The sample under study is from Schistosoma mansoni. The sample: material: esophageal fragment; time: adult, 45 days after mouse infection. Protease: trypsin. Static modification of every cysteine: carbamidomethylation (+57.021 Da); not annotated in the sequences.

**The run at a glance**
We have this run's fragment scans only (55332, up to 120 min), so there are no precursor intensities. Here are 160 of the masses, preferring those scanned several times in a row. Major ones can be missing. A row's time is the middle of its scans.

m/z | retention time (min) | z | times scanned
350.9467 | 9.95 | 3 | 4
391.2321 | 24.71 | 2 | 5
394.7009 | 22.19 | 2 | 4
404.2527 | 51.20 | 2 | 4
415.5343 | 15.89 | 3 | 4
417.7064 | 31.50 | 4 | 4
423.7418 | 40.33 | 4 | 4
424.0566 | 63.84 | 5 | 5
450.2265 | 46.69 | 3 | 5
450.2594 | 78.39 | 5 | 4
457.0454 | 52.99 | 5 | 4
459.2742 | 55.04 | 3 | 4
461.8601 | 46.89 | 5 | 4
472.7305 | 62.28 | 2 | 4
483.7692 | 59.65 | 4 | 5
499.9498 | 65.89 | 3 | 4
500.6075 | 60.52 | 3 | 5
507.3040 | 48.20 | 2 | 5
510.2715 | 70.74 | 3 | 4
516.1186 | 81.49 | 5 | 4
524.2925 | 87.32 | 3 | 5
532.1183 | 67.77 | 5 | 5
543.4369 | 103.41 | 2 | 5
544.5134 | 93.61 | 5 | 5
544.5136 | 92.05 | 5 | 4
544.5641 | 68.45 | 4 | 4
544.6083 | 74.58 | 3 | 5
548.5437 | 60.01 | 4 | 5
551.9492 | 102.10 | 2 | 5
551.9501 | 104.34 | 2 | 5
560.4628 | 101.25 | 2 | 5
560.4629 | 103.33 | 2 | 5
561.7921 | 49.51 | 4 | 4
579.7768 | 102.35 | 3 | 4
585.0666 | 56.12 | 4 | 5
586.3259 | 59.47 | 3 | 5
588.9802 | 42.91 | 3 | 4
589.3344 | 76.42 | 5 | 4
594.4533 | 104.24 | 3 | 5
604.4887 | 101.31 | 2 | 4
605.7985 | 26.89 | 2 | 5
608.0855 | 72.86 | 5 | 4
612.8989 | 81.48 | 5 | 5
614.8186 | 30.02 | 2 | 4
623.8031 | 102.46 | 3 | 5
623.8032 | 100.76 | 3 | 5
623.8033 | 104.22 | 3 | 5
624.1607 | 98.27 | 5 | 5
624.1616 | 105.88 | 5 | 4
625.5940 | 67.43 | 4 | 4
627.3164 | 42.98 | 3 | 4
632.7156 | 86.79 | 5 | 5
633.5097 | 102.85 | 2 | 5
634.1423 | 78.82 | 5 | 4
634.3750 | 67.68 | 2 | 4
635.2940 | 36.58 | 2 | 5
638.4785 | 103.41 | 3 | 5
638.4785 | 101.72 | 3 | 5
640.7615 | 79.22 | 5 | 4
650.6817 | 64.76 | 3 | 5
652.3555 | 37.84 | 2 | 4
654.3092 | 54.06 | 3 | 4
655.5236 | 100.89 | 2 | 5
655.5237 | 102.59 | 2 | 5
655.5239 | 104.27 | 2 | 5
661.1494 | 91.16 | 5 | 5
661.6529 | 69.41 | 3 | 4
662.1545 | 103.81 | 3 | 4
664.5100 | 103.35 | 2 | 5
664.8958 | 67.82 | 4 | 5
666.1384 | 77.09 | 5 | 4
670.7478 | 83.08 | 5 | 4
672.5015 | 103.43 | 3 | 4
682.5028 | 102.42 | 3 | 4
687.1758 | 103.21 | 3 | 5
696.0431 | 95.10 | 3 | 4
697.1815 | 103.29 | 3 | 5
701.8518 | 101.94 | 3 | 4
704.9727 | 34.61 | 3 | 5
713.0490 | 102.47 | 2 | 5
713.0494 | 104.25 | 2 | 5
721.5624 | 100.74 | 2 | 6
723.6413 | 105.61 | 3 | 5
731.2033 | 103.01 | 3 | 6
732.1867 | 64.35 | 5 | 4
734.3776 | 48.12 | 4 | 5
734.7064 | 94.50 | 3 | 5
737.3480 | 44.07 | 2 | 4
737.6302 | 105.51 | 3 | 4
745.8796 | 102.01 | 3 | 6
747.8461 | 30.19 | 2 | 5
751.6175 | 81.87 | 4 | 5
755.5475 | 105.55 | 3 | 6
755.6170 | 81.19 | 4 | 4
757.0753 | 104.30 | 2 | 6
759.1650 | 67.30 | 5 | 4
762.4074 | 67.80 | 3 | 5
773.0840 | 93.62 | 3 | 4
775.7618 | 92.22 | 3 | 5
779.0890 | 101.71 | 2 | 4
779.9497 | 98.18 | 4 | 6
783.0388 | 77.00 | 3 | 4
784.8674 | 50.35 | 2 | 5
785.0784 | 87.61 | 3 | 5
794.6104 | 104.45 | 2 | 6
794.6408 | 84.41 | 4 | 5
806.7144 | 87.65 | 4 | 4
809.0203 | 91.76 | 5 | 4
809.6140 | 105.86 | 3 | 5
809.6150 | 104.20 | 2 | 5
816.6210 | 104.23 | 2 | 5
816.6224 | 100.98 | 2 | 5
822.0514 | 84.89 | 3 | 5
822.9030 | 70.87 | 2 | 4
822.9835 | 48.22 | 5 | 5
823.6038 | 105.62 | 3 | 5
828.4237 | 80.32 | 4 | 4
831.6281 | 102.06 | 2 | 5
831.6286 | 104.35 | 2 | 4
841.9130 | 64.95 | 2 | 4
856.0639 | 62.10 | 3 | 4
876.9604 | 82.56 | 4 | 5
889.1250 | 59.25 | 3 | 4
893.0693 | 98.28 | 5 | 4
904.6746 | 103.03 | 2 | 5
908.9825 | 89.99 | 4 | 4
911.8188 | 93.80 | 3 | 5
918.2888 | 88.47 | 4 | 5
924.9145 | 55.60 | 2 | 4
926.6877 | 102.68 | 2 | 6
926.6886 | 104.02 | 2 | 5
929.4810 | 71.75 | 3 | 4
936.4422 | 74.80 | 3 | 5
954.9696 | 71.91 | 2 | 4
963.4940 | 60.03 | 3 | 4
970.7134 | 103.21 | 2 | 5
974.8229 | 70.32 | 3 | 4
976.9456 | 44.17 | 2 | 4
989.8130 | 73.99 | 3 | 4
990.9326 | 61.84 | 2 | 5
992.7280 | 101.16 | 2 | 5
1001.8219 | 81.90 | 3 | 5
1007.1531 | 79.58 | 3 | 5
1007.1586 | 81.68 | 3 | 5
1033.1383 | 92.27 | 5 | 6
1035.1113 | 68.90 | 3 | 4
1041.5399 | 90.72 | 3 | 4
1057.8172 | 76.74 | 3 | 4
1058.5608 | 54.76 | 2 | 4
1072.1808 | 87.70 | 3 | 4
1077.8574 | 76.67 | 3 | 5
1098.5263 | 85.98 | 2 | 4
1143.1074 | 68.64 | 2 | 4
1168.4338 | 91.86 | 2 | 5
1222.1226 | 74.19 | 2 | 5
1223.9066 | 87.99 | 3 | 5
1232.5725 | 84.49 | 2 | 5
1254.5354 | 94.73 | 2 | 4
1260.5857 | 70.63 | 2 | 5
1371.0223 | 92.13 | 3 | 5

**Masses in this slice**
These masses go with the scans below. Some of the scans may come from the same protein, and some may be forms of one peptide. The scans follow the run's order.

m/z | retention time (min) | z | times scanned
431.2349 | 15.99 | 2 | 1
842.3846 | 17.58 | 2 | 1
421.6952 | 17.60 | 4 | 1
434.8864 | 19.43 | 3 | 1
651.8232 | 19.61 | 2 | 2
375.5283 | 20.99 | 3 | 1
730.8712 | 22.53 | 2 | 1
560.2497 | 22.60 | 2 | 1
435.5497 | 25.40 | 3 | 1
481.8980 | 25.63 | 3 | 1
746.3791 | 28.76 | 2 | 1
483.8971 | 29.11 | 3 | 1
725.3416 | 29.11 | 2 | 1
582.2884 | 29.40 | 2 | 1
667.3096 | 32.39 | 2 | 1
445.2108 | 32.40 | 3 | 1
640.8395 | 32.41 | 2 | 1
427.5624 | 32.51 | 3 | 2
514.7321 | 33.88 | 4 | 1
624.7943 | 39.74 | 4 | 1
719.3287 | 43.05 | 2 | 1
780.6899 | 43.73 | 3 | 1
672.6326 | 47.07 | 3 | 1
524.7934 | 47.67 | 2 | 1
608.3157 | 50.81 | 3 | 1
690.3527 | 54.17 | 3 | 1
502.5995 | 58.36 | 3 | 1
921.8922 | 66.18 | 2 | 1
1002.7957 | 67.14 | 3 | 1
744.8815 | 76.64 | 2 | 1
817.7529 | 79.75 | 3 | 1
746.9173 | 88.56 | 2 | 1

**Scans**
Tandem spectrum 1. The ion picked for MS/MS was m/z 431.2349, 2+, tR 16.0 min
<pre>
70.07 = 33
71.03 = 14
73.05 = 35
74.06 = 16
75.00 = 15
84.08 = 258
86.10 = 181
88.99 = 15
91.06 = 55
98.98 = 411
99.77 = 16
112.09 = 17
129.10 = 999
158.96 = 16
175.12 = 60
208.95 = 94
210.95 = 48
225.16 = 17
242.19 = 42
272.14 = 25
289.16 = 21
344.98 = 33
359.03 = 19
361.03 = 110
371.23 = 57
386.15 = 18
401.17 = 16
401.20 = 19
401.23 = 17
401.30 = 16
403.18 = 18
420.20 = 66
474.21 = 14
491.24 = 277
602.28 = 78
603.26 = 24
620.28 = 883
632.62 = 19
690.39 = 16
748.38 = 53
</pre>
Match: LKEAMNR (prob. 99%)
Protein: Tyrosinase_Cu-bd domain-containing protein (A0A5K4F665)
Explained peaks: 175.12: y1 +R; 289.16: y2 +N; 420.20: y3 +M; 491.24: y4 +A; 620.28: y5 +E; 748.38: y6 +K; 242.19: b2 +LK; 371.23: b3 +E; 272.14: y2-NH3; 403.18: y3-NH3; 474.21: y4-NH3; 602.28: y5-H2O; 603.26: y5-NH3; 225.16: b2-NH3; 84.08: K-NH3 immonium; 86.10: L/I immonium; 112.09: R-NH3 immonium

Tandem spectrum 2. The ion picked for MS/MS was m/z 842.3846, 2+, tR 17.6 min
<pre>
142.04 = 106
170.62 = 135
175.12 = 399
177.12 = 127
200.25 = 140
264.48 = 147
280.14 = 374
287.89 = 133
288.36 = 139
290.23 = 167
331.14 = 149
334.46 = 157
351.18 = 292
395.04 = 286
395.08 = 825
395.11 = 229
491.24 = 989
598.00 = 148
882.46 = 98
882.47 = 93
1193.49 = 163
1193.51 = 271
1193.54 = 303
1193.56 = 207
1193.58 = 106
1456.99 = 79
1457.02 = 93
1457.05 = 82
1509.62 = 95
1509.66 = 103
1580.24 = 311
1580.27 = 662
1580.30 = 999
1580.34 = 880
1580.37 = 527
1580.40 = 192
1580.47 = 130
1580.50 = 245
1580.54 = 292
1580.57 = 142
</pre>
Match: AAHAEANADRADMANR (prob. 90%)
Protein: Tyrosinase_Cu-bd domain-containing protein (A0A5K4F665)
Explained peaks: 175.12: y1 +R; 491.24: y4 +MAN; 280.14: b3 +AAH; 351.18: b4 +A; 1193.54: b12; 1509.66: b15 +MAN

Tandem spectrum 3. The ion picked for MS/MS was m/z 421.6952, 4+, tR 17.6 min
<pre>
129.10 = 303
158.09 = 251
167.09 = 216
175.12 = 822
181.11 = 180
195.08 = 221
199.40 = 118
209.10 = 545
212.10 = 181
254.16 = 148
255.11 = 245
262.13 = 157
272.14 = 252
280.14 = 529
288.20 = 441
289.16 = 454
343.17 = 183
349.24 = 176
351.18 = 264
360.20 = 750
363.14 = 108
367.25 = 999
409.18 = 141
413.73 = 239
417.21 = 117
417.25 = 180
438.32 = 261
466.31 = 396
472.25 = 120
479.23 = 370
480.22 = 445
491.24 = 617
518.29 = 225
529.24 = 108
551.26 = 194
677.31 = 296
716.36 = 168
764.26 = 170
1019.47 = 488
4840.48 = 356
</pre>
The same neutral mass as scan 2, at another charge and at about the same time. The peaks in common include scan 2's b3, b4, y1 and y4.
Match: AAHAEANADRADMANR (prob. 99%)
Protein: Tyrosinase_Cu-bd domain-containing protein (A0A5K4F665)
Explained peaks: 175.12: y1 +R; 289.16: y2 +N; 360.20: y3 +A; 491.24: y4 +M; 677.31: y6 +AD; 417.21: y7^2+ +R; 1019.47: y9 +AD; 280.14: b3 +AAH; 351.18: b4 +A; 480.22: b5 +E; 551.26: b6 +A; 158.09: y1-NH3; 272.14: y2-NH3; 343.17: y3-NH3; 262.13: b3-H2O; 181.11: int AH-CO; 209.10: int AH; 409.18: int AHAE

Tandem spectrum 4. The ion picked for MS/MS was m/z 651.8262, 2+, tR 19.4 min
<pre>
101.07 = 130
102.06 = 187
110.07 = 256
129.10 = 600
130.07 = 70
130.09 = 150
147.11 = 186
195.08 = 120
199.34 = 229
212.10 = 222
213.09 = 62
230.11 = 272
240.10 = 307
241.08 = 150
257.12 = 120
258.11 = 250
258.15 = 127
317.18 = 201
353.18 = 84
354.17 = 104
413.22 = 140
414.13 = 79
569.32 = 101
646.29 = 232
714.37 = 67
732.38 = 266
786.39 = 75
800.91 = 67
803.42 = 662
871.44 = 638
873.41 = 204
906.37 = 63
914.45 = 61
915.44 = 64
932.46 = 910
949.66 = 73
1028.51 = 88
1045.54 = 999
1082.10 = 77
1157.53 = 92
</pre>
Match: QELEAYRHEK (prob. 99%)
Protein: Tyrosinase_Cu-bd domain-containing protein (A0A5K4F665)
Explained peaks: 147.11: y1 +K; 413.22: y3 +HE; 569.32: y4 +R; 732.38: y5 +Y; 803.42: y6 +A; 932.46: y7 +E; 1045.54: y8 +L; 258.11: b2 +QE; 129.10: y1-H2O; 130.09: y1-NH3; 258.15: y2-H2O; 714.37: y5-H2O; 786.39: y6-NH3; 914.45: y7-H2O; 915.44: y7-NH3; 1028.51: y8-NH3; 240.10: b2-H2O; 241.08: b2-NH3; 353.18: b3-H2O; 354.17: b3-NH3; 873.41: b7-NH3; 101.07: a1; 230.11: a2; 102.06: E immonium; 110.07: H immonium

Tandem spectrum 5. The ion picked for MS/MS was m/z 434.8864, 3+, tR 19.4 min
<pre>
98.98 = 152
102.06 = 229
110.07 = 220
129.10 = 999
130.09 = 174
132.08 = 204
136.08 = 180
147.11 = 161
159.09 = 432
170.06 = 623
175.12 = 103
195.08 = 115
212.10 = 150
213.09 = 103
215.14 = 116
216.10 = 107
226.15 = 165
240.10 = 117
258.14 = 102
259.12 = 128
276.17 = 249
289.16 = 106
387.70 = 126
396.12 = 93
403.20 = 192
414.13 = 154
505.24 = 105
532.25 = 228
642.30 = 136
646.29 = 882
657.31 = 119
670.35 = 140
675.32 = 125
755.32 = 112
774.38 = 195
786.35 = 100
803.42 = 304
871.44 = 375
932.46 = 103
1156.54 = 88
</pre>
The same neutral mass as scan 4, in a different charge state and at about the same time. Recurring here: scan 4's y1, y6 and y7.
Match: QELEAYRHEK (prob. 90%)
Protein: Tyrosinase_Cu-bd domain-containing protein (A0A5K4F665)
Explained peaks: 147.11: y1 +K; 803.42: y6; 932.46: y7 +E; 1156.54: b9; 129.10: y1-H2O; 130.09: y1-NH3; 258.14: y2-H2O; 240.10: b2-H2O; 505.24: b8-H2O^2+; 102.06: E immonium; 110.07: H immonium; 136.08: Y immonium
Looks chimeric with: WEDPKNENGGR [z=3] - 175.12: y1; 289.16: y3; 403.20: y4; 532.25: y5; 646.29: y6; 774.38: y7; 871.44: y8

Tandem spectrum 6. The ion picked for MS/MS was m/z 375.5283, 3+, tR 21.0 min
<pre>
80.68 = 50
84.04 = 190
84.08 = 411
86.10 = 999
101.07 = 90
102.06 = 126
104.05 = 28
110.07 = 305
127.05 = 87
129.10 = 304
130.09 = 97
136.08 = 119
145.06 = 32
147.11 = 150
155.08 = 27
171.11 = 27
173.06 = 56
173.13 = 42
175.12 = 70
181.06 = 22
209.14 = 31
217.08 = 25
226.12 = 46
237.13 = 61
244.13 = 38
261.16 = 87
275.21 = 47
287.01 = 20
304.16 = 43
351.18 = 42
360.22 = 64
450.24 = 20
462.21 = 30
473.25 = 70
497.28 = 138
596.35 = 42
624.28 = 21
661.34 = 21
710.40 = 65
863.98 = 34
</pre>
Match: LGDENVHVNK (prob. 99%)
Protein: Tyrosinase_Cu-bd domain-containing protein (A0A5K4F665)
Explained peaks: 147.11: y1 +K; 261.16: y2 +N; 360.22: y3 +V; 497.28: y4 +H; 596.35: y5 +V; 710.40: y6 +N; 171.11: b2 +LG; 129.10: y1-H2O; 130.09: y1-NH3; 244.13: y2-NH3; 145.06: int GD-CO; 173.06: int GD; 209.14: int VH-CO; 237.13: int VH; 351.18: int NVH; 84.04: E-H2O immonium; 84.08: K-NH3 immonium; 86.10: L/I immonium; 102.06: E immonium; 110.07: H immonium

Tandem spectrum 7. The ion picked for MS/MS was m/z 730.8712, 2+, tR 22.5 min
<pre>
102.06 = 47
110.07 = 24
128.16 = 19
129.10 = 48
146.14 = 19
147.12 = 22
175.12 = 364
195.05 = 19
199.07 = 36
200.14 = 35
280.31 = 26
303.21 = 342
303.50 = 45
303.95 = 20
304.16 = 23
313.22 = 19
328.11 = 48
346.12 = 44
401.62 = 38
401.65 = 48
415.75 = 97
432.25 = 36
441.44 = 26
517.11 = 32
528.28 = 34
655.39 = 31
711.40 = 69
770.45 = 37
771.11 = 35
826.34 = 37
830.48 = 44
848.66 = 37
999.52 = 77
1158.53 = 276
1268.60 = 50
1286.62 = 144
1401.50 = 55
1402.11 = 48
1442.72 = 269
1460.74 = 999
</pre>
Match: ESEVADLREEKR (prob. 90%)
Protein: Tyrosinase_Cu-bd domain-containing protein (A0A5K4F665)
Explained peaks: 175.12: y1 +R; 303.21: y2 +K; 432.25: y3 +E; 830.48: y6 +LRE; 415.75: y6^2+; 346.12: b3 +ESE; 1158.53: b10; 1286.62: b11 +K; 999.52: y8-NH3; 199.07: b2-H2O; 328.11: b3-H2O; 1268.60: b11-H2O; 102.06: a1; 1460.74: p; 528.28: int LREE

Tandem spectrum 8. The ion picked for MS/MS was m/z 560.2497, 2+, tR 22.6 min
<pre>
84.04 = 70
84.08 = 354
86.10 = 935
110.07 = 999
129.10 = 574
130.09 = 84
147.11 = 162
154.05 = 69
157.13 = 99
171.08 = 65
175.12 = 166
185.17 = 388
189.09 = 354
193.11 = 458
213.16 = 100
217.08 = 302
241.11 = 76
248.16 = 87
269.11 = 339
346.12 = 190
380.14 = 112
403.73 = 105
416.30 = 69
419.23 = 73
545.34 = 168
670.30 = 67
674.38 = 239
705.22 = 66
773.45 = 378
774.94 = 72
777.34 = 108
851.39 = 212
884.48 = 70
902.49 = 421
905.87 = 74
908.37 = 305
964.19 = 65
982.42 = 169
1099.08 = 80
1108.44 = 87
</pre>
Match: HMEWSSNTK (prob. 99%)
Protein: Tyrosinase_Cu-bd domain-containing protein (A0A5K4F665)
Explained peaks: 147.11: y1 +K; 248.16: y2 +T; 851.39: y7; 982.42: y8 +M; 269.11: b2 +HM; 129.10: y1-H2O; 130.09: y1-NH3; 380.14: b3-H2O; 241.11: a2; 84.04: E-H2O immonium; 84.08: K-NH3 immonium; 110.07: H immonium
Looks chimeric with: SEEVEELKR [z=2] - 175.12: y1; 217.08: b2; 346.12: b3; 416.30: y3; 545.34: y4; 674.38: y5; 773.45: y6; 902.49: y7

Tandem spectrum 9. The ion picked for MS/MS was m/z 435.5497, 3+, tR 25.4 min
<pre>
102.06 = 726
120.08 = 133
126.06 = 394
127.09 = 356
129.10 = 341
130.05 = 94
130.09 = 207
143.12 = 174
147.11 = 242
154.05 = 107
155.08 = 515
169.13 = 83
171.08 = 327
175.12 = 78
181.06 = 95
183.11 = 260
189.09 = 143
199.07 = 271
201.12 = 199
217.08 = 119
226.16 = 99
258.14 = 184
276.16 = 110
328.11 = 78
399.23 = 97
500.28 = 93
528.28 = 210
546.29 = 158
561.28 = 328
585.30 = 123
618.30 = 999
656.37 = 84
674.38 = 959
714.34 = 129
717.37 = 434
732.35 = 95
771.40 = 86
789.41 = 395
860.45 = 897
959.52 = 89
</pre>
Relative to scan 7, the neutral mass is about 156.10 Da lighter. Shifted by that mass: that scan's y2 to 147.11 (y1 here), y3 to 276.16 (y2 here), y6 to 674.38 (y5 here).
Match: ESEVADLREEK (prob. 99%)
Protein: Tyrosinase_Cu-bd domain-containing protein (A0A5K4F665)
Explained peaks: 147.11: y1 +K; 276.16: y2 +E; 674.38: y5 +LRE; 789.41: y6 +D; 860.45: y7 +A; 959.52: y8 +V; 217.08: b2 +ES; 129.10: y1-H2O; 130.09: y1-NH3; 258.14: y2-H2O; 656.37: y5-H2O; 771.40: y6-H2O; 199.07: b2-H2O; 328.11: b3-H2O; 102.06: a1; 189.09: a2; 399.23: int LRE; 528.28: int LREE

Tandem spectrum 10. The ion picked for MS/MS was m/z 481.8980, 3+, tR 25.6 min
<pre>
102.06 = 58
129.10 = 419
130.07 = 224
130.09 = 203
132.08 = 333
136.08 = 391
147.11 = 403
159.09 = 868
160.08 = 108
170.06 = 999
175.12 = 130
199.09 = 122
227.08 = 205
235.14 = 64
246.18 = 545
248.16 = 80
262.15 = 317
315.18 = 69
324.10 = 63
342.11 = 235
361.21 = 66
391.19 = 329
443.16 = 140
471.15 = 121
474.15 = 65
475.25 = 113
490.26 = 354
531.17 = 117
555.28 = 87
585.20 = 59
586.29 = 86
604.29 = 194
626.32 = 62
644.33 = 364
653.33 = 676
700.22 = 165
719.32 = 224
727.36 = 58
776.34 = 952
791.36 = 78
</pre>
Match: KEEVSAM(+15.99)YVESR (prob. 99%)
Protein: Tyrosinase_Cu-bd domain-containing protein (A0A5K4F665)
Explained peaks: 175.12: y1 +R; 262.15: y2 +S; 391.19: y3 +E; 490.26: y4 +V; 653.33: y5 +Y; 644.33: b6; 791.36: b7 +M(+15.99); 555.28: b5-H2O; 626.32: b6-H2O; 727.36: b7-CH4SO; 102.06: E immonium; 136.08: Y immonium
Looks chimeric with: WGDENDVK [z=2] - 147.11: y1; 246.18: y2; 361.21: y3; 475.25: y4; 604.29: y5; 719.32: y6; 776.34: y7

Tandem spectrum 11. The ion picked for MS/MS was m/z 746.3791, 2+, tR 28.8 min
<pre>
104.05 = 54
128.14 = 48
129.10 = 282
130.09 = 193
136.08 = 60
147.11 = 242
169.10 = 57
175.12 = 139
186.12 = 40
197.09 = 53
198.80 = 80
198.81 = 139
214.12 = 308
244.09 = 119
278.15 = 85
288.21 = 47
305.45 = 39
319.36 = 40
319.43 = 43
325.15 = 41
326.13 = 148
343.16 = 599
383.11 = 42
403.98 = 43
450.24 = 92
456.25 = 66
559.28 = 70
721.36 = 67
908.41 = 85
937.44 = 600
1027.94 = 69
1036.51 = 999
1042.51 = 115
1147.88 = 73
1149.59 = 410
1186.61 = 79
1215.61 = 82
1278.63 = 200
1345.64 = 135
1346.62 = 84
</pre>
Match: VNEIVSERDTAMK (prob. 99%)
Protein: Tyrosinase_Cu-bd domain-containing protein (A0A5K4F665)
Explained peaks: 147.11: y1 +K; 278.15: y2 +M; 450.24: y4 +TA; 721.36: y6 +RD; 937.44: y8 +SE; 1036.51: y9 +V; 1149.59: y10 +I; 1278.63: y11 +E; 214.12: b2 +VN; 343.16: b3 +E; 456.25: b4 +I; 1042.51: b9; 1345.64: b12 +TAM; 129.10: y1-H2O; 130.09: y1-NH3; 197.09: b2-NH3; 325.15: b3-H2O; 326.13: b3-NH3; 186.12: a2; 244.09: int NE; 104.05: M immonium

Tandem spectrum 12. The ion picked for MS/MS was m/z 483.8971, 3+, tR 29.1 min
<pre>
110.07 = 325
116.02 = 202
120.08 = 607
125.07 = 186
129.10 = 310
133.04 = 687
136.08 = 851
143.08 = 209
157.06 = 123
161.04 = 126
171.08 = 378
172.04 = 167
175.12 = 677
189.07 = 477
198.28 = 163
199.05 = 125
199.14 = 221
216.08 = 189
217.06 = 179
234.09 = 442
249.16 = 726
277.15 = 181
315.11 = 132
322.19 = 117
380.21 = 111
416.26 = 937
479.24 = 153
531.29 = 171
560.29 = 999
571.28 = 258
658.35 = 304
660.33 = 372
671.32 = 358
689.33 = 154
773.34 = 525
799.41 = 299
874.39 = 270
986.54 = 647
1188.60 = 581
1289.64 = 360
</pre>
Match: CTSDGLREDLQR (prob. 99%)
Protein: Tyrosinase_Cu-bd domain-containing protein (A0A5K4F665)
Explained peaks: 175.12: y1 +R; 416.26: y3 +LQ; 531.29: y4 +D; 660.33: y5 +E; 986.54: y8 +GLR; 1188.60: y10 +SD; 1289.64: y11 +T; 799.41: y6-NH3; 133.04: a1; 234.09: a2

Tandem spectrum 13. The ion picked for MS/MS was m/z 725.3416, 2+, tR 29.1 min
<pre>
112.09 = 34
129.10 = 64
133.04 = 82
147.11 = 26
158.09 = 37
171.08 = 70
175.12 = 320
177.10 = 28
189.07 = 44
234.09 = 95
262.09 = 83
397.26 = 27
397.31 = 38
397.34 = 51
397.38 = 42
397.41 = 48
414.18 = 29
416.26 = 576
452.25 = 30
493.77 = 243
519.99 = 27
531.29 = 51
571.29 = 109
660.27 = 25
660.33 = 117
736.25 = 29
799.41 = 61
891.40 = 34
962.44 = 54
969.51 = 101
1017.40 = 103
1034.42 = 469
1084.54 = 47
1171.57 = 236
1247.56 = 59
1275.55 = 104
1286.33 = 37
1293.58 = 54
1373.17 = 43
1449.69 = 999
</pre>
The same neutral mass as scan 12, at another charge and at about the same time. Shared peaks include that scan's y1, y3, y4 and y5.
Match: CTSDGLREDLQR (prob. 99%)
Protein: Tyrosinase_Cu-bd domain-containing protein (A0A5K4F665)
Explained peaks: 175.12: y1 +R; 416.26: y3 +LQ; 531.29: y4 +D; 660.33: y5 +E; 493.77: y8^2+ +GLR; 262.09: b2 +CT; 1034.42: b9; 158.09: y1-NH3; 799.41: y6-NH3; 969.51: y8-NH3; 1084.54: y9-NH3; 1171.57: y10-NH3; 1017.40: b9-NH3; 133.04: a1; 234.09: a2; 1449.69: p; 112.09: R-NH3 immonium

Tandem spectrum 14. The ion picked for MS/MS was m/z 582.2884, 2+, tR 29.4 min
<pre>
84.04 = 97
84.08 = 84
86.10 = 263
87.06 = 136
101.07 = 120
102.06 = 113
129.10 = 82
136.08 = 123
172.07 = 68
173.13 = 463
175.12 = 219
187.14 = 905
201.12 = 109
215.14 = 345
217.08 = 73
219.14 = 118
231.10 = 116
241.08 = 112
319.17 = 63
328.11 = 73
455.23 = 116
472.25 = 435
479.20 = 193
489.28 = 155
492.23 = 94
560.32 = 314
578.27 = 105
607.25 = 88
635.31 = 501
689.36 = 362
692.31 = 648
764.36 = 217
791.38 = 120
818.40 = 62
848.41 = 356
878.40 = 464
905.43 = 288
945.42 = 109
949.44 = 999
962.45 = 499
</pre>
Match: TLANEYPAER (prob. 99%)
Protein: Tyrosinase_Cu-bd domain-containing protein (A0A5K4F665)
Explained peaks: 175.12: y1 +R; 472.25: y4 +PAE; 635.31: y5 +Y; 764.36: y6 +E; 878.40: y7 +N; 949.44: y8 +A; 215.14: b2 +TL; 455.23: y4-NH3; 187.14: a2; 84.04: E-H2O immonium; 86.10: L/I immonium; 87.06: N immonium; 102.06: E immonium; 136.08: Y immonium

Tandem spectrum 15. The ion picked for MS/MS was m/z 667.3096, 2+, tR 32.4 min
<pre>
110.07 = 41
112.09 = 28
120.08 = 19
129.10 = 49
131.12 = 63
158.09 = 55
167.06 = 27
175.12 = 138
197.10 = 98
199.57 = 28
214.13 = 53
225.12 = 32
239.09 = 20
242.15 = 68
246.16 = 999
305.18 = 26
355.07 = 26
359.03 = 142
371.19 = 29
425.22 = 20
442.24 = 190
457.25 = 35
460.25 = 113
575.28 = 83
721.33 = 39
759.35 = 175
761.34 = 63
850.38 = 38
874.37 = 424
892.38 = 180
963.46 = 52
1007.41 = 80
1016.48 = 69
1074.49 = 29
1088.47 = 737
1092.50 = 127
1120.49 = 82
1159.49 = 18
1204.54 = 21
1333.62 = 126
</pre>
Match: GRLDMADDVDAR (prob. 99%)
Protein: Tyrosinase_Cu-bd domain-containing protein (A0A5K4F665)
Explained peaks: 175.12: y1 +R; 246.16: y2 +A; 460.25: y4 +VD; 575.28: y5 +D; 761.34: y7 +AD; 892.38: y8 +M; 1007.41: y9 +D; 1120.49: y10 +L; 214.13: b2 +GR; 442.24: b4 +LD; 759.35: b7 +MAD; 874.37: b8 +D; 1088.47: b10 +VD; 158.09: y1-NH3; 197.10: b2-NH3; 425.22: b4-NH3; 1333.62: p; 112.09: R-NH3 immonium

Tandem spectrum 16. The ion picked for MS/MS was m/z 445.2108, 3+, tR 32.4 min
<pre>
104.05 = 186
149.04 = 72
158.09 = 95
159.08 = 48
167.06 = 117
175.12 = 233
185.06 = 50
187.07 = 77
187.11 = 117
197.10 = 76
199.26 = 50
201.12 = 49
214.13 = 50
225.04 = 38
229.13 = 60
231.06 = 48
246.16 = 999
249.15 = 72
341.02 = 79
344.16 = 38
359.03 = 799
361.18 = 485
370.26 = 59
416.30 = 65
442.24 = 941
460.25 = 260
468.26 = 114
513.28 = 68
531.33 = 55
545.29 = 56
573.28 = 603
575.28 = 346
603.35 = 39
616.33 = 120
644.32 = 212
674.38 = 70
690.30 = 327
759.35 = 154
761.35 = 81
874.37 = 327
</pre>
The same neutral mass as scan 15, at another charge and at about the same time. Recurring here: scan 15's b4, b7, b8, y1, y2, y4, y5 and y7.
Match: GRLDMADDVDAR (prob. 99%)
Protein: Tyrosinase_Cu-bd domain-containing protein (A0A5K4F665)
Explained peaks: 175.12: y1 +R; 246.16: y2 +A; 361.18: y3 +D; 460.25: y4 +V; 575.28: y5 +D; 690.30: y6 +D; 761.35: y7 +A; 214.13: b2 +GR; 442.24: b4 +LD; 573.28: b5 +M; 644.32: b6 +A; 759.35: b7 +D; 874.37: b8 +D; 158.09: y1-NH3; 229.13: y2-NH3; 344.16: y3-NH3; 197.10: b2-NH3; 545.29: a5; 616.33: a6; 159.08: int AD-CO; 187.07: int AD; 231.06: int DD; 104.05: M immonium

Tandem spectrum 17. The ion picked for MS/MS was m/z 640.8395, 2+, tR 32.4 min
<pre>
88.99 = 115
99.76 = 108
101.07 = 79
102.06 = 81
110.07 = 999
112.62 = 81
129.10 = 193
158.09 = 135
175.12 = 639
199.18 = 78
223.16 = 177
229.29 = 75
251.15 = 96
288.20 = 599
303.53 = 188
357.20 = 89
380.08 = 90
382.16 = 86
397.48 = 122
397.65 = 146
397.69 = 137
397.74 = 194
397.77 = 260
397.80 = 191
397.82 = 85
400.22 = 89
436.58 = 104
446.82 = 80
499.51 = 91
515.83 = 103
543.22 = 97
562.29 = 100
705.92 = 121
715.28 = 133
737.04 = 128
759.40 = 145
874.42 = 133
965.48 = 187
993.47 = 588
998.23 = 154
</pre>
Match: HLRDEVNELR (prob. 99%)
Protein: Tyrosinase_Cu-bd domain-containing protein (A0A5K4F665)
Explained peaks: 175.12: y1 +R; 288.20: y2 +L; 759.40: y6; 874.42: y7 +D; 251.15: b2 +HL; 993.47: b8; 158.09: y1-NH3; 400.22: y3-NH3; 223.16: a2; 965.48: a8; 102.06: E immonium; 110.07: H immonium

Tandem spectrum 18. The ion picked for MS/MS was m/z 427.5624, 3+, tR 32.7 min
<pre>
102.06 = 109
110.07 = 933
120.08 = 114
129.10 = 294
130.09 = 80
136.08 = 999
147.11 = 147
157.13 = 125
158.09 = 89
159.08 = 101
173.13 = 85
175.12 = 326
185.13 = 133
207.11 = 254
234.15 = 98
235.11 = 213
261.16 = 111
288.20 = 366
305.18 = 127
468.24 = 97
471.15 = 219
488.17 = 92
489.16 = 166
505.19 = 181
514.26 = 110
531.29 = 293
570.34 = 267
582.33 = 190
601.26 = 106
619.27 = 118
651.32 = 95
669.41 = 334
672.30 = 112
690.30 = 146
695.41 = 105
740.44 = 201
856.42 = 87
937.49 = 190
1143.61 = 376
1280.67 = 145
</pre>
Match: HLRDEVNELR (prob. 99%)
Protein: Tyrosinase_Cu-bd domain-containing protein (A0A5K4F665)
Explained peaks: 175.12: y1 +R; 288.20: y2 +L; 531.29: y4 +NE; 1143.61: y9; 651.32: b5; 158.09: y1-NH3; 514.26: y4-NH3; 856.42: y7-H2O; 1280.67: p; 102.06: E immonium; 110.07: H immonium

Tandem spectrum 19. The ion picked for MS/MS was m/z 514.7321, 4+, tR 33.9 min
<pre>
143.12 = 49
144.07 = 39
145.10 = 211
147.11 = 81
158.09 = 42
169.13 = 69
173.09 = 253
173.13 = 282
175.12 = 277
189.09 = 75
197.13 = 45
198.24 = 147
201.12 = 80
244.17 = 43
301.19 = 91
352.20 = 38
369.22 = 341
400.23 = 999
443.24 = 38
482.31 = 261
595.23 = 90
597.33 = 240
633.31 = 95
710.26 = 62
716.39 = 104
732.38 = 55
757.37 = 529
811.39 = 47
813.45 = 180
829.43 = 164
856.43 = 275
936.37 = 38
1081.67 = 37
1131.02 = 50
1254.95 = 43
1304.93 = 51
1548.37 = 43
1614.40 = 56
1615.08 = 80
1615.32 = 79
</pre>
Match: LSASRDECSALRDEMCR (prob. 90%)
Protein: Tyrosinase_Cu-bd domain-containing protein (A0A5K4F665)
Explained peaks: 175.12: y1 +R; 595.23: y4 +EMC; 710.26: y5 +D; 201.12: b2 +LS; 158.09: y1-NH3; 173.13: a2; 244.17: a3
Looks chimeric with: TAVCDIPPR [z=2] - 173.09: b2; 369.22: y3; 482.31: y4; 597.33: y5; 757.37: y6; 856.43: y7

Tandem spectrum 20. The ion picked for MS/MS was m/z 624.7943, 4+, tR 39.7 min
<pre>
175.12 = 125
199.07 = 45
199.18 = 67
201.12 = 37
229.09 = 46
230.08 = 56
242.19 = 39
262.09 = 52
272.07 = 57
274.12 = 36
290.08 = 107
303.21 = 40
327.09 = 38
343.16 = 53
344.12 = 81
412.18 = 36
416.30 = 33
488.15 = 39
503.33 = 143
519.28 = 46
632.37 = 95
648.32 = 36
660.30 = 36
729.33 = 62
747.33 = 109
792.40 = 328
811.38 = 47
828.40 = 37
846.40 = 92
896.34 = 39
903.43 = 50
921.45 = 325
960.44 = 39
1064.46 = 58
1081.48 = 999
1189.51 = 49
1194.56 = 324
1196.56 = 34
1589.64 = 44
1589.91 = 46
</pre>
Match: LKECESVNNDLICECESLKR (prob. 99%)
Protein: Tyrosinase_Cu-bd domain-containing protein (A0A5K4F665)
Explained peaks: 175.12: y1 +R; 303.21: y2 +K; 416.30: y3 +L; 503.33: y4 +S; 632.37: y5 +E; 792.40: y6 +C; 921.45: y7 +E; 1081.48: y8 +C; 1194.56: y9 +I; 242.19: b2 +LK; 660.30: b5 +ECE; 747.33: b6 +S; 846.40: b7 +V; 960.44: b8 +N; 1189.51: b10 +ND; 903.43: y7-H2O; 1064.46: y8-NH3; 729.33: b6-H2O; 828.40: b7-H2O; 201.12: int SL; 229.09: int NN; 230.08: int ND; 262.09: int EC-CO; 272.07: int EC-H2O; 274.12: int IC; 290.08: int EC; 343.16: int NDL; 344.12: int NND

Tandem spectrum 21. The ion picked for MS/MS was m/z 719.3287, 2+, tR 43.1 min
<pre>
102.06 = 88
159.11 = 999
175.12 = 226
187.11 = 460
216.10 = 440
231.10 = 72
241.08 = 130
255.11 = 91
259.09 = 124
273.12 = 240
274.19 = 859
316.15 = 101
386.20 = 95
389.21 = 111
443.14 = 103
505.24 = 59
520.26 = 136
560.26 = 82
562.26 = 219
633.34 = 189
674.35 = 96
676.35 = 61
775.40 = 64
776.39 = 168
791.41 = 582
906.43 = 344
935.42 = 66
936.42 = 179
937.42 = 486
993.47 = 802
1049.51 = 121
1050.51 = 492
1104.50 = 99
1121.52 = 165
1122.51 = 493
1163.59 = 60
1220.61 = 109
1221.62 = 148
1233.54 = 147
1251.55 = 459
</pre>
Match: SVEESDASLMDVR (prob. 99%)
Protein: Tyrosinase_Cu-bd domain-containing protein (A0A5K4F665)
Explained peaks: 175.12: y1 +R; 274.19: y2 +V; 389.21: y3 +D; 520.26: y4 +M; 633.34: y5 +L; 791.41: y7 +AS; 906.43: y8 +D; 993.47: y9 +S; 1122.51: y10 +E; 1251.55: y11 +E; 187.11: b2 +SV; 316.15: b3 +E; 1104.50: y10-H2O; 1233.54: y11-H2O; 159.11: a2; 231.10: int EE-CO; 241.08: int EE-H2O; 259.09: int EE; 102.06: E immonium

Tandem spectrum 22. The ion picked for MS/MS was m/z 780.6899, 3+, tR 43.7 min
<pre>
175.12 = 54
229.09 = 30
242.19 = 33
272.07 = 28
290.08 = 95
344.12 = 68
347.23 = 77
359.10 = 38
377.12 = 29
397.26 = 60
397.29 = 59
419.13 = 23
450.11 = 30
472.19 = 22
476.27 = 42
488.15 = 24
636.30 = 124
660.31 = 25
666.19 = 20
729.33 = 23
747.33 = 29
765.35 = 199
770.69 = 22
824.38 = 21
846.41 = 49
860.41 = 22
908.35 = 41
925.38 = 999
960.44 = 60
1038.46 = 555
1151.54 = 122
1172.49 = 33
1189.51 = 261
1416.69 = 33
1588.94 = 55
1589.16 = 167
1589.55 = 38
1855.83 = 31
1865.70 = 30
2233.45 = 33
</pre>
Against scan 20, this peptide measures about 156.10 Da lighter. Recurring here: that scan's b2, b5, b6, b7, b8 and b10. Shifted by that mass: scan 20's y4 to 347.23 (y3 here), y5 to 476.27 (y4 here), y6 to 636.30 (y5 here), y7 to 765.35 (y6 here), y8 to 925.38 (y7 here).
Match: LKECESVNNDLICECESLK (prob. 99%)
Protein: Tyrosinase_Cu-bd domain-containing protein (A0A5K4F665)
Explained peaks: 347.23: y3 +SLK; 476.27: y4 +E; 636.30: y5 +C; 765.35: y6 +E; 925.38: y7 +C; 1038.46: y8 +I; 1151.54: y9 +L; 242.19: b2 +LK; 660.31: b5 +ECE; 747.33: b6 +S; 846.41: b7 +V; 960.44: b8 +N; 1189.51: b10 +ND; 908.35: y7-NH3; 729.33: b6-H2O; 1172.49: b10-NH3; 229.09: int NN; 272.07: int EC-H2O; 290.08: int EC; 344.12: int NND; 359.10: int CES-H2O; 377.12: int CES; 419.13: int ECE; 450.11: int CEC

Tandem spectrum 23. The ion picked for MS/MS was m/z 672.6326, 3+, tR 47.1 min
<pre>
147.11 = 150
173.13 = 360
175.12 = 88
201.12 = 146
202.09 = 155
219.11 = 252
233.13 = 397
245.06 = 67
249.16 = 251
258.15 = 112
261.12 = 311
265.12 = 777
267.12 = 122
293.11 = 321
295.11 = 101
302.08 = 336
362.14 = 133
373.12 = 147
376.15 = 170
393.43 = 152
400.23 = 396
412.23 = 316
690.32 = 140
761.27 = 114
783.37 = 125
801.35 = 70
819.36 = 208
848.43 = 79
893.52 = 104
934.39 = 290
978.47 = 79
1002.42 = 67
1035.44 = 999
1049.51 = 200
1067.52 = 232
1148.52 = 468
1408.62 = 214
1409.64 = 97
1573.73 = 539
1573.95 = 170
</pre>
Match: YESIDPYLTDEYDHQK (prob. 99%)
Protein: Tyrosinase_Cu-bd domain-containing protein (A0A5K4F665)
Explained peaks: 147.11: y1 +K; 412.23: y3 +HQ; 690.32: y5 +YD; 819.36: y6 +E; 934.39: y7 +D; 1035.44: y8 +T; 1148.52: y9 +L; 293.11: b2 +YE; 258.15: y2-NH3; 801.35: y6-H2O; 362.14: b3-H2O; 265.12: a2; 173.13: int SI-CO; 201.12: int SI; 233.13: int PY-CO; 261.12: int PY; 376.15: int DPY

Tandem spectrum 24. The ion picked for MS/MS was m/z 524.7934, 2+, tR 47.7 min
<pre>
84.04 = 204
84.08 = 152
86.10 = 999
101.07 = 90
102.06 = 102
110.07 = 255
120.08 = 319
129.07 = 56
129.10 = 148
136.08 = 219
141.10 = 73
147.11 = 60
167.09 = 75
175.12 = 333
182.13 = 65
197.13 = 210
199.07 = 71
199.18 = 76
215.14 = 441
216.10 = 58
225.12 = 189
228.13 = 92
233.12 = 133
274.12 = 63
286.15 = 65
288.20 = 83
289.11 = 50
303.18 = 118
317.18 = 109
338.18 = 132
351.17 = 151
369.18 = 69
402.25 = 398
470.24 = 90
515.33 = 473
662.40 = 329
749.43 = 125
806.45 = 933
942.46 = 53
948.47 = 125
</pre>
Match: ELGSFIVQR (prob. 99%)
Protein: Tyrosinase_Cu-bd domain-containing protein (A0A5K4F665)
Explained peaks: 175.12: y1 +R; 303.18: y2 +Q; 402.25: y3 +V; 515.33: y4 +I; 662.40: y5 +F; 749.43: y6 +S; 806.45: y7 +G; 286.15: y2-NH3; 225.12: b2-H2O; 369.18: b4-H2O; 102.06: a1; 215.14: a2; 228.13: int VQ; 84.04: E-H2O immonium; 86.10: L/I immonium; 101.07: Q immonium; 120.08: F immonium

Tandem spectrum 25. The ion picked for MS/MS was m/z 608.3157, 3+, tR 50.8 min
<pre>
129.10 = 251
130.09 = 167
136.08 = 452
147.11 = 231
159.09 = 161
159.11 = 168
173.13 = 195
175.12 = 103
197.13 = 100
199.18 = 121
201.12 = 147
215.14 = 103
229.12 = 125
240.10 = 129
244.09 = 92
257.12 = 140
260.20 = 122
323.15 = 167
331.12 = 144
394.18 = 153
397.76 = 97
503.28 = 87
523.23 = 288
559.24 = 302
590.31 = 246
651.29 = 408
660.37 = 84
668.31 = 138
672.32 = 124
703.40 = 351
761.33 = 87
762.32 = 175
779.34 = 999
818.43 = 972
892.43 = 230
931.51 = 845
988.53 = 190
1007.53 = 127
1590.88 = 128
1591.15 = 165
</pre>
Match: ANHAEQQIIDLSNEIK (prob. 99%)
Protein: Tyrosinase_Cu-bd domain-containing protein (A0A5K4F665)
Explained peaks: 147.11: y1 +K; 260.20: y2 +I; 503.28: y4 +NE; 590.31: y5 +S; 703.40: y6 +L; 818.43: y7 +D; 931.51: y8 +I; 323.15: b3 +ANH; 394.18: b4 +A; 523.23: b5 +E; 651.29: b6 +Q; 779.34: b7 +Q; 892.43: b8 +I; 129.10: y1-H2O; 130.09: y1-NH3; 761.33: b7-H2O; 762.32: b7-NH3; 173.13: int LS-CO; 201.12: int LS; 229.12: int ID; 244.09: int NE; 257.12: int QQ; 331.12: int SNE

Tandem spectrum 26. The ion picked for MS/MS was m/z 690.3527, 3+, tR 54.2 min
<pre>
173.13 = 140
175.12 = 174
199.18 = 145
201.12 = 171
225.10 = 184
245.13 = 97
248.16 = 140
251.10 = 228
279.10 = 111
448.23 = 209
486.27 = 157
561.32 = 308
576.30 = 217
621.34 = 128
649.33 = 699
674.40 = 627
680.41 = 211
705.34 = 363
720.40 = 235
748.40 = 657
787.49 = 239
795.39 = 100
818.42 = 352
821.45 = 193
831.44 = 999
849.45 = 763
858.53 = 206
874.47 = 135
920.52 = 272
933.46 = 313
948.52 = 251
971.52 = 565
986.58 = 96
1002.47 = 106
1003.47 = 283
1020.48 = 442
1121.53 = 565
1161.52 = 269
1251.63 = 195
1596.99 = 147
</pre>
Match: RLESYVTVTSDLENDVTK (prob. 99%)
Protein: Tyrosinase_Cu-bd domain-containing protein (A0A5K4F665)
Explained peaks: 248.16: y2 +TK; 576.30: y5 +NDV; 705.34: y6 +E; 818.42: y7 +L; 933.46: y8 +D; 1020.48: y9 +S; 1121.53: y10 +T; 486.27: b4; 649.33: b5 +Y; 748.40: b6 +V; 849.45: b7 +T; 948.52: b8 +V; 1251.63: b11 +TSD; 1002.47: y9-H2O; 831.44: b7-H2O; 795.39: b14-H2O^2+; 621.34: a5; 720.40: a6; 821.45: a7; 920.52: a8; 173.13: int VT-CO; 201.12: int VT; 251.10: int SY

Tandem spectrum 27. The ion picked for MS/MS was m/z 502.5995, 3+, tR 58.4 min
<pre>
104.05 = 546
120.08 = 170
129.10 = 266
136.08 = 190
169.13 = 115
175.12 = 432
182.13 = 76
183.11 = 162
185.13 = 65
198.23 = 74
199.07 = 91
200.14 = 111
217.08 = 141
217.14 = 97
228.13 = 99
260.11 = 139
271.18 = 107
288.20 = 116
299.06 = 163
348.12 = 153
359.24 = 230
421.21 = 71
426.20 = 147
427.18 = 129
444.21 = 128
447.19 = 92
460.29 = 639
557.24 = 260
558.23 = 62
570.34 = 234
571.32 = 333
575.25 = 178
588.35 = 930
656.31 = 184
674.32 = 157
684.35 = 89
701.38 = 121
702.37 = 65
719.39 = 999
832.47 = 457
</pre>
Match: QVSEMVLMQTALR (prob. 99%)
Protein: Tyrosinase_Cu-bd domain-containing protein (A0A5K4F665)
Explained peaks: 175.12: y1 +R; 288.20: y2 +L; 359.24: y3 +A; 460.29: y4 +T; 588.35: y5 +Q; 719.39: y6 +M; 832.47: y7 +L; 228.13: b2 +QV; 444.21: b4 +SE; 575.25: b5 +M; 674.32: b6 +V; 271.18: y2-NH3; 570.34: y5-H2O; 571.32: y5-NH3; 701.38: y6-H2O; 702.37: y6-NH3; 426.20: b4-H2O; 427.18: b4-NH3; 557.24: b5-H2O; 558.23: b5-NH3; 656.31: b6-H2O; 200.14: a2; 185.13: int AL; 199.07: int SE-H2O; 217.08: int SE; 260.11: int MQ; 348.12: int SEM; 447.19: int VSEM; 104.05: M immonium

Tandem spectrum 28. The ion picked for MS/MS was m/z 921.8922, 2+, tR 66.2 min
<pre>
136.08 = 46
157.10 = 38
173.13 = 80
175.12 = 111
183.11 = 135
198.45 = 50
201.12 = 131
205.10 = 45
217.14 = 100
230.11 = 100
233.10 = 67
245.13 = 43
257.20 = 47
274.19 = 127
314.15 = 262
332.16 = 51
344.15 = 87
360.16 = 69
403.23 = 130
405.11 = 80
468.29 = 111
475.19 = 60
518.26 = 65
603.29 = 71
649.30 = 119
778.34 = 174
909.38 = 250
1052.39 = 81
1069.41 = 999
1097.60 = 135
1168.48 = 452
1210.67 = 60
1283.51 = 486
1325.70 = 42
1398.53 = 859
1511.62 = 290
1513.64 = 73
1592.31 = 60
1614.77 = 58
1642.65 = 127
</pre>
Match: VTMLDDVCMEMDEVR (prob. 99%)
Protein: Tyrosinase_Cu-bd domain-containing protein (A0A5K4F665)
Explained peaks: 175.12: y1 +R; 274.19: y2 +V; 403.23: y3 +E; 518.26: y4 +D; 649.30: y5 +M; 778.34: y6 +E; 909.38: y7 +M; 1069.41: y8 +C; 1168.48: y9 +V; 1283.51: y10 +D; 1398.53: y11 +D; 1511.62: y12 +L; 1642.65: y13 +M; 201.12: b2 +VT; 332.16: b3 +M; 1052.39: y8-NH3; 183.11: b2-H2O; 314.15: b3-H2O; 173.13: a2; 205.10: int TM-CO; 217.14: int ML-CO; 233.10: int TM; 245.13: int ML; 344.15: int LDD; 360.16: int MLD; 475.19: int MLDD

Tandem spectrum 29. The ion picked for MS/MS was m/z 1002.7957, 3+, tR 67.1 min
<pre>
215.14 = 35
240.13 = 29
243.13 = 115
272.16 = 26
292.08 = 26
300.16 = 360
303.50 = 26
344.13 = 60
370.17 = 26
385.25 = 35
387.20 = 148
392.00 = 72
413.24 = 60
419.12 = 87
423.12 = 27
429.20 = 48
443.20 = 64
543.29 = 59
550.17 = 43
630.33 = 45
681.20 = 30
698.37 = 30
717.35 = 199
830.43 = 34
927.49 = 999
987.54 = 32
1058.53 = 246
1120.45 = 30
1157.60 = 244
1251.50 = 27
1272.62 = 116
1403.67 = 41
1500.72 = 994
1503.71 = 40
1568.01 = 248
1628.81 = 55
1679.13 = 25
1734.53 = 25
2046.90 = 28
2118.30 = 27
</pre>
Match: LGELEGVMMCEEKPMDVMPLSSGVPDR (prob. 99%)
Protein: Tyrosinase_Cu-bd domain-containing protein (A0A5K4F665)
Explained peaks: 387.20: y3 +PDR; 543.29: y5 +GV; 630.33: y6 +S; 717.35: y7 +S; 830.43: y8 +L; 927.49: y9 +P; 1058.53: y10 +M; 1157.60: y11 +V; 1272.62: y12 +D; 1403.67: y13 +M; 1500.72: y14 +P; 1628.81: y15 +K; 300.16: b3 +LGE; 413.24: b4 +L; 698.37: b7 +EGV; 370.17: y3-NH3; 272.16: a3; 385.25: a4; 215.14: int EL-CO; 243.13: int EL; 292.08: int MC; 344.13: int PMD; 419.12: int CEE; 423.12: int MMC; 429.20: int GELE; 443.20: int PMDV; 550.17: int MCEE

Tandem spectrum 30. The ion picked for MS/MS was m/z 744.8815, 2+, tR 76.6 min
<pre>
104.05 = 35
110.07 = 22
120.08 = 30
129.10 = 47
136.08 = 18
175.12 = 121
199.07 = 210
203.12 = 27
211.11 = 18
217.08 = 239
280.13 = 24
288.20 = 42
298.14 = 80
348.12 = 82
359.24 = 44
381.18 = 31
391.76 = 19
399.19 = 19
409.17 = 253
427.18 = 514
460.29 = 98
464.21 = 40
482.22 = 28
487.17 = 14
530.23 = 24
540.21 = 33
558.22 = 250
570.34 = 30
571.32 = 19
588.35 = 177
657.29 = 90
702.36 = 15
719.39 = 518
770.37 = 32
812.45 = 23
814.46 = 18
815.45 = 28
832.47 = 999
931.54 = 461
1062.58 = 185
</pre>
Against scan 27, this peptide measures about 17.03 Da lighter. Shared peaks include that scan's y1, y2, y3, y4, y5, y6 and y7. Moved by the same mass: that scan's b2 to 211.11, b4 to 427.18, b5 to 558.22, b6 to 657.29.
Match: (-17.03)-QVSEMVLMQTALR (prob. 99%)
Protein: Tyrosinase_Cu-bd domain-containing protein (A0A5K4F665)
Explained peaks: 175.12: y1 +R; 288.20: y2 +L; 359.24: y3 +A; 460.29: y4 +T; 588.35: y5 +Q; 719.39: y6 +M; 832.47: y7 +L; 931.54: y8 +V; 1062.58: y9 +M; 211.11: b2 +(-17.03)-QV; 298.14: b3 +S; 427.18: b4 +E; 558.22: b5 +M; 657.29: b6 +V; 770.37: b7 +L; 570.34: y5-H2O; 571.32: y5-NH3; 702.36: y6-NH3; 814.46: y7-H2O; 815.45: y7-NH3; 280.13: b3-H2O; 409.17: b4-H2O; 540.21: b5-H2O; 399.19: a4; 530.23: a5; 199.07: int SE-H2O; 217.08: int SE; 348.12: int SEM; 104.05: M immonium

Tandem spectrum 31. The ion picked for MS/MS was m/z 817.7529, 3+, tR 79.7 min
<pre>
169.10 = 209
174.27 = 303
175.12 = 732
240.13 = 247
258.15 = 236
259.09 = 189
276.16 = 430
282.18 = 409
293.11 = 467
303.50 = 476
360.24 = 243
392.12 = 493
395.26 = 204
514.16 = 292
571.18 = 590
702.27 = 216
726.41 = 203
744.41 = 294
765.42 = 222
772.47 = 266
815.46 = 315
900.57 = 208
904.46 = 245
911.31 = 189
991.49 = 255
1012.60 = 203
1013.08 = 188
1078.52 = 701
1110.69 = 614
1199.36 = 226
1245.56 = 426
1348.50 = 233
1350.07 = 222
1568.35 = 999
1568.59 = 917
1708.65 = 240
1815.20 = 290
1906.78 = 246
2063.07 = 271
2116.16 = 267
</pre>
Match: LQSALNVIYEELSSCQQLVEK (prob. 90%)
Protein: Tyrosinase_Cu-bd domain-containing protein (A0A5K4F665)
Explained peaks: 276.16: y2 +EK; 904.46: y7; 991.49: y8 +S; 1078.52: y9 +S; 726.41: b7; 258.15: y2-H2O

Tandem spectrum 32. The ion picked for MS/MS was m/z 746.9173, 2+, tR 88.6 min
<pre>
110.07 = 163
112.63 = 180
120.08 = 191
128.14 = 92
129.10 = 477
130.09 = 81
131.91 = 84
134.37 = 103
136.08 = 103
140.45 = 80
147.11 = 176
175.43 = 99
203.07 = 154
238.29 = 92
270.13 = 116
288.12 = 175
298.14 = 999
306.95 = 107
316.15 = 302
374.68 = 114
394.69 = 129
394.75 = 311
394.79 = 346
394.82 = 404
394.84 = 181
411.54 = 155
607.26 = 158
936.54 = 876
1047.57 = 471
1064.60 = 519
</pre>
Match: DSLIQYLSAELLK (prob. 90%)
Protein: Tyrosinase_Cu-bd domain-containing protein (A0A5K4F665)
Explained peaks: 147.11: y1 +K; 936.54: y8; 1064.60: y9 +Q; 203.07: b2 +DS; 316.15: b3 +L; 129.10: y1-H2O; 130.09: y1-NH3; 1047.57: y9-NH3; 298.14: b3-H2O; 288.12: int SAE; 136.08: Y immonium

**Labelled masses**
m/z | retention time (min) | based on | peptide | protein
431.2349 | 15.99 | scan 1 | LKEAMNR | Tyrosinase_Cu-bd domain-containing protein (A0A5K4F665)
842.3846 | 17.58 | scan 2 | AAHAEANADRADMANR | Tyrosinase_Cu-bd domain-containing protein (A0A5K4F665)
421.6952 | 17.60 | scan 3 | AAHAEANADRADMANR | Tyrosinase_Cu-bd domain-containing protein (A0A5K4F665)
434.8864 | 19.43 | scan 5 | QELEAYRHEK | Tyrosinase_Cu-bd domain-containing protein (A0A5K4F665)
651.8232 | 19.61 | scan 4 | QELEAYRHEK | Tyrosinase_Cu-bd domain-containing protein (A0A5K4F665)
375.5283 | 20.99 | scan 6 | LGDENVHVNK | Tyrosinase_Cu-bd domain-containing protein (A0A5K4F665)
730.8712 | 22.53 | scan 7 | ESEVADLREEKR | Tyrosinase_Cu-bd domain-containing protein (A0A5K4F665)
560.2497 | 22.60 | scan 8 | HMEWSSNTK | Tyrosinase_Cu-bd domain-containing protein (A0A5K4F665)
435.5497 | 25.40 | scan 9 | ESEVADLREEK | Tyrosinase_Cu-bd domain-containing protein (A0A5K4F665)
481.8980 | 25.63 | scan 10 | KEEVSAM(+15.99)YVESR | Tyrosinase_Cu-bd domain-containing protein (A0A5K4F665)
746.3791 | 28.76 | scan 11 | VNEIVSERDTAMK | Tyrosinase_Cu-bd domain-containing protein (A0A5K4F665)
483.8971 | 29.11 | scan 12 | CTSDGLREDLQR | Tyrosinase_Cu-bd domain-containing protein (A0A5K4F665)
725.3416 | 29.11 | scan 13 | CTSDGLREDLQR | Tyrosinase_Cu-bd domain-containing protein (A0A5K4F665)
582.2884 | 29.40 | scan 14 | TLANEYPAER | Tyrosinase_Cu-bd domain-containing protein (A0A5K4F665)
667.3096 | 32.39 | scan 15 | GRLDMADDVDAR | Tyrosinase_Cu-bd domain-containing protein (A0A5K4F665)
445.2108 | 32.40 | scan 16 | GRLDMADDVDAR | Tyrosinase_Cu-bd domain-containing protein (A0A5K4F665)
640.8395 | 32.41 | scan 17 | HLRDEVNELR | Tyrosinase_Cu-bd domain-containing protein (A0A5K4F665)
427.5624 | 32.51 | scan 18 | HLRDEVNELR | Tyrosinase_Cu-bd domain-containing protein (A0A5K4F665)
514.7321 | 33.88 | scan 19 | LSASRDECSALRDEMCR | Tyrosinase_Cu-bd domain-containing protein (A0A5K4F665)
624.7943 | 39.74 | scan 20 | LKECESVNNDLICECESLKR | Tyrosinase_Cu-bd domain-containing protein (A0A5K4F665)
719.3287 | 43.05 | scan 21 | SVEESDASLMDVR | Tyrosinase_Cu-bd domain-containing protein (A0A5K4F665)
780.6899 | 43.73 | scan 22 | LKECESVNNDLICECESLK | Tyrosinase_Cu-bd domain-containing protein (A0A5K4F665)
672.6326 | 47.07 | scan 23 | YESIDPYLTDEYDHQK | Tyrosinase_Cu-bd domain-containing protein (A0A5K4F665)
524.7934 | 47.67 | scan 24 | ELGSFIVQR | Tyrosinase_Cu-bd domain-containing protein (A0A5K4F665)
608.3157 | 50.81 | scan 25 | ANHAEQQIIDLSNEIK | Tyrosinase_Cu-bd domain-containing protein (A0A5K4F665)
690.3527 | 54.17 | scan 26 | RLESYVTVTSDLENDVTK | Tyrosinase_Cu-bd domain-containing protein (A0A5K4F665)
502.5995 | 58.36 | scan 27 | QVSEMVLMQTALR | Tyrosinase_Cu-bd domain-containing protein (A0A5K4F665)
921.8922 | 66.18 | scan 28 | VTMLDDVCMEMDEVR | Tyrosinase_Cu-bd domain-containing protein (A0A5K4F665)
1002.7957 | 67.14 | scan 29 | LGELEGVMMCEEKPMDVMPLSSGVPDR | Tyrosinase_Cu-bd domain-containing protein (A0A5K4F665)
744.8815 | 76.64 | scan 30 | (-17.03)-QVSEMVLMQTALR | Tyrosinase_Cu-bd domain-containing protein (A0A5K4F665)
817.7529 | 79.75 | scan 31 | LQSALNVIYEELSSCQQLVEK | Tyrosinase_Cu-bd domain-containing protein (A0A5K4F665)
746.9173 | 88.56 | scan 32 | DSLIQYLSAELLK | Tyrosinase_Cu-bd domain-containing protein (A0A5K4F665)

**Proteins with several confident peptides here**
- Scans 1, 2, 3, 4, 5, 6, 7, 8, 9, 10, 11, 12, 13, 14, 15, 16, 17, 18, 19, 20, 21, 22, 23, 24, 25, 26, 27, 28, 29, 30, 31 and 32: 26 peptides of Tyrosinase_Cu-bd domain-containing protein (A0A5K4F665). These scans cover residues 124-132, 270-282, 466-481, 1031-1046, 1112-1132, 1323-1335, 1342-1363, 1386-1397, 1580-1586, 1601-1627, 1660-1674, 1689-1704, 1741-1752, 1862-1871, 2027-2035, 2090-2099, 2235-2272, 2391-2403, 2414-2423, 2434-2450, 2474-2486 and 2493-2504 of its 7283 residues.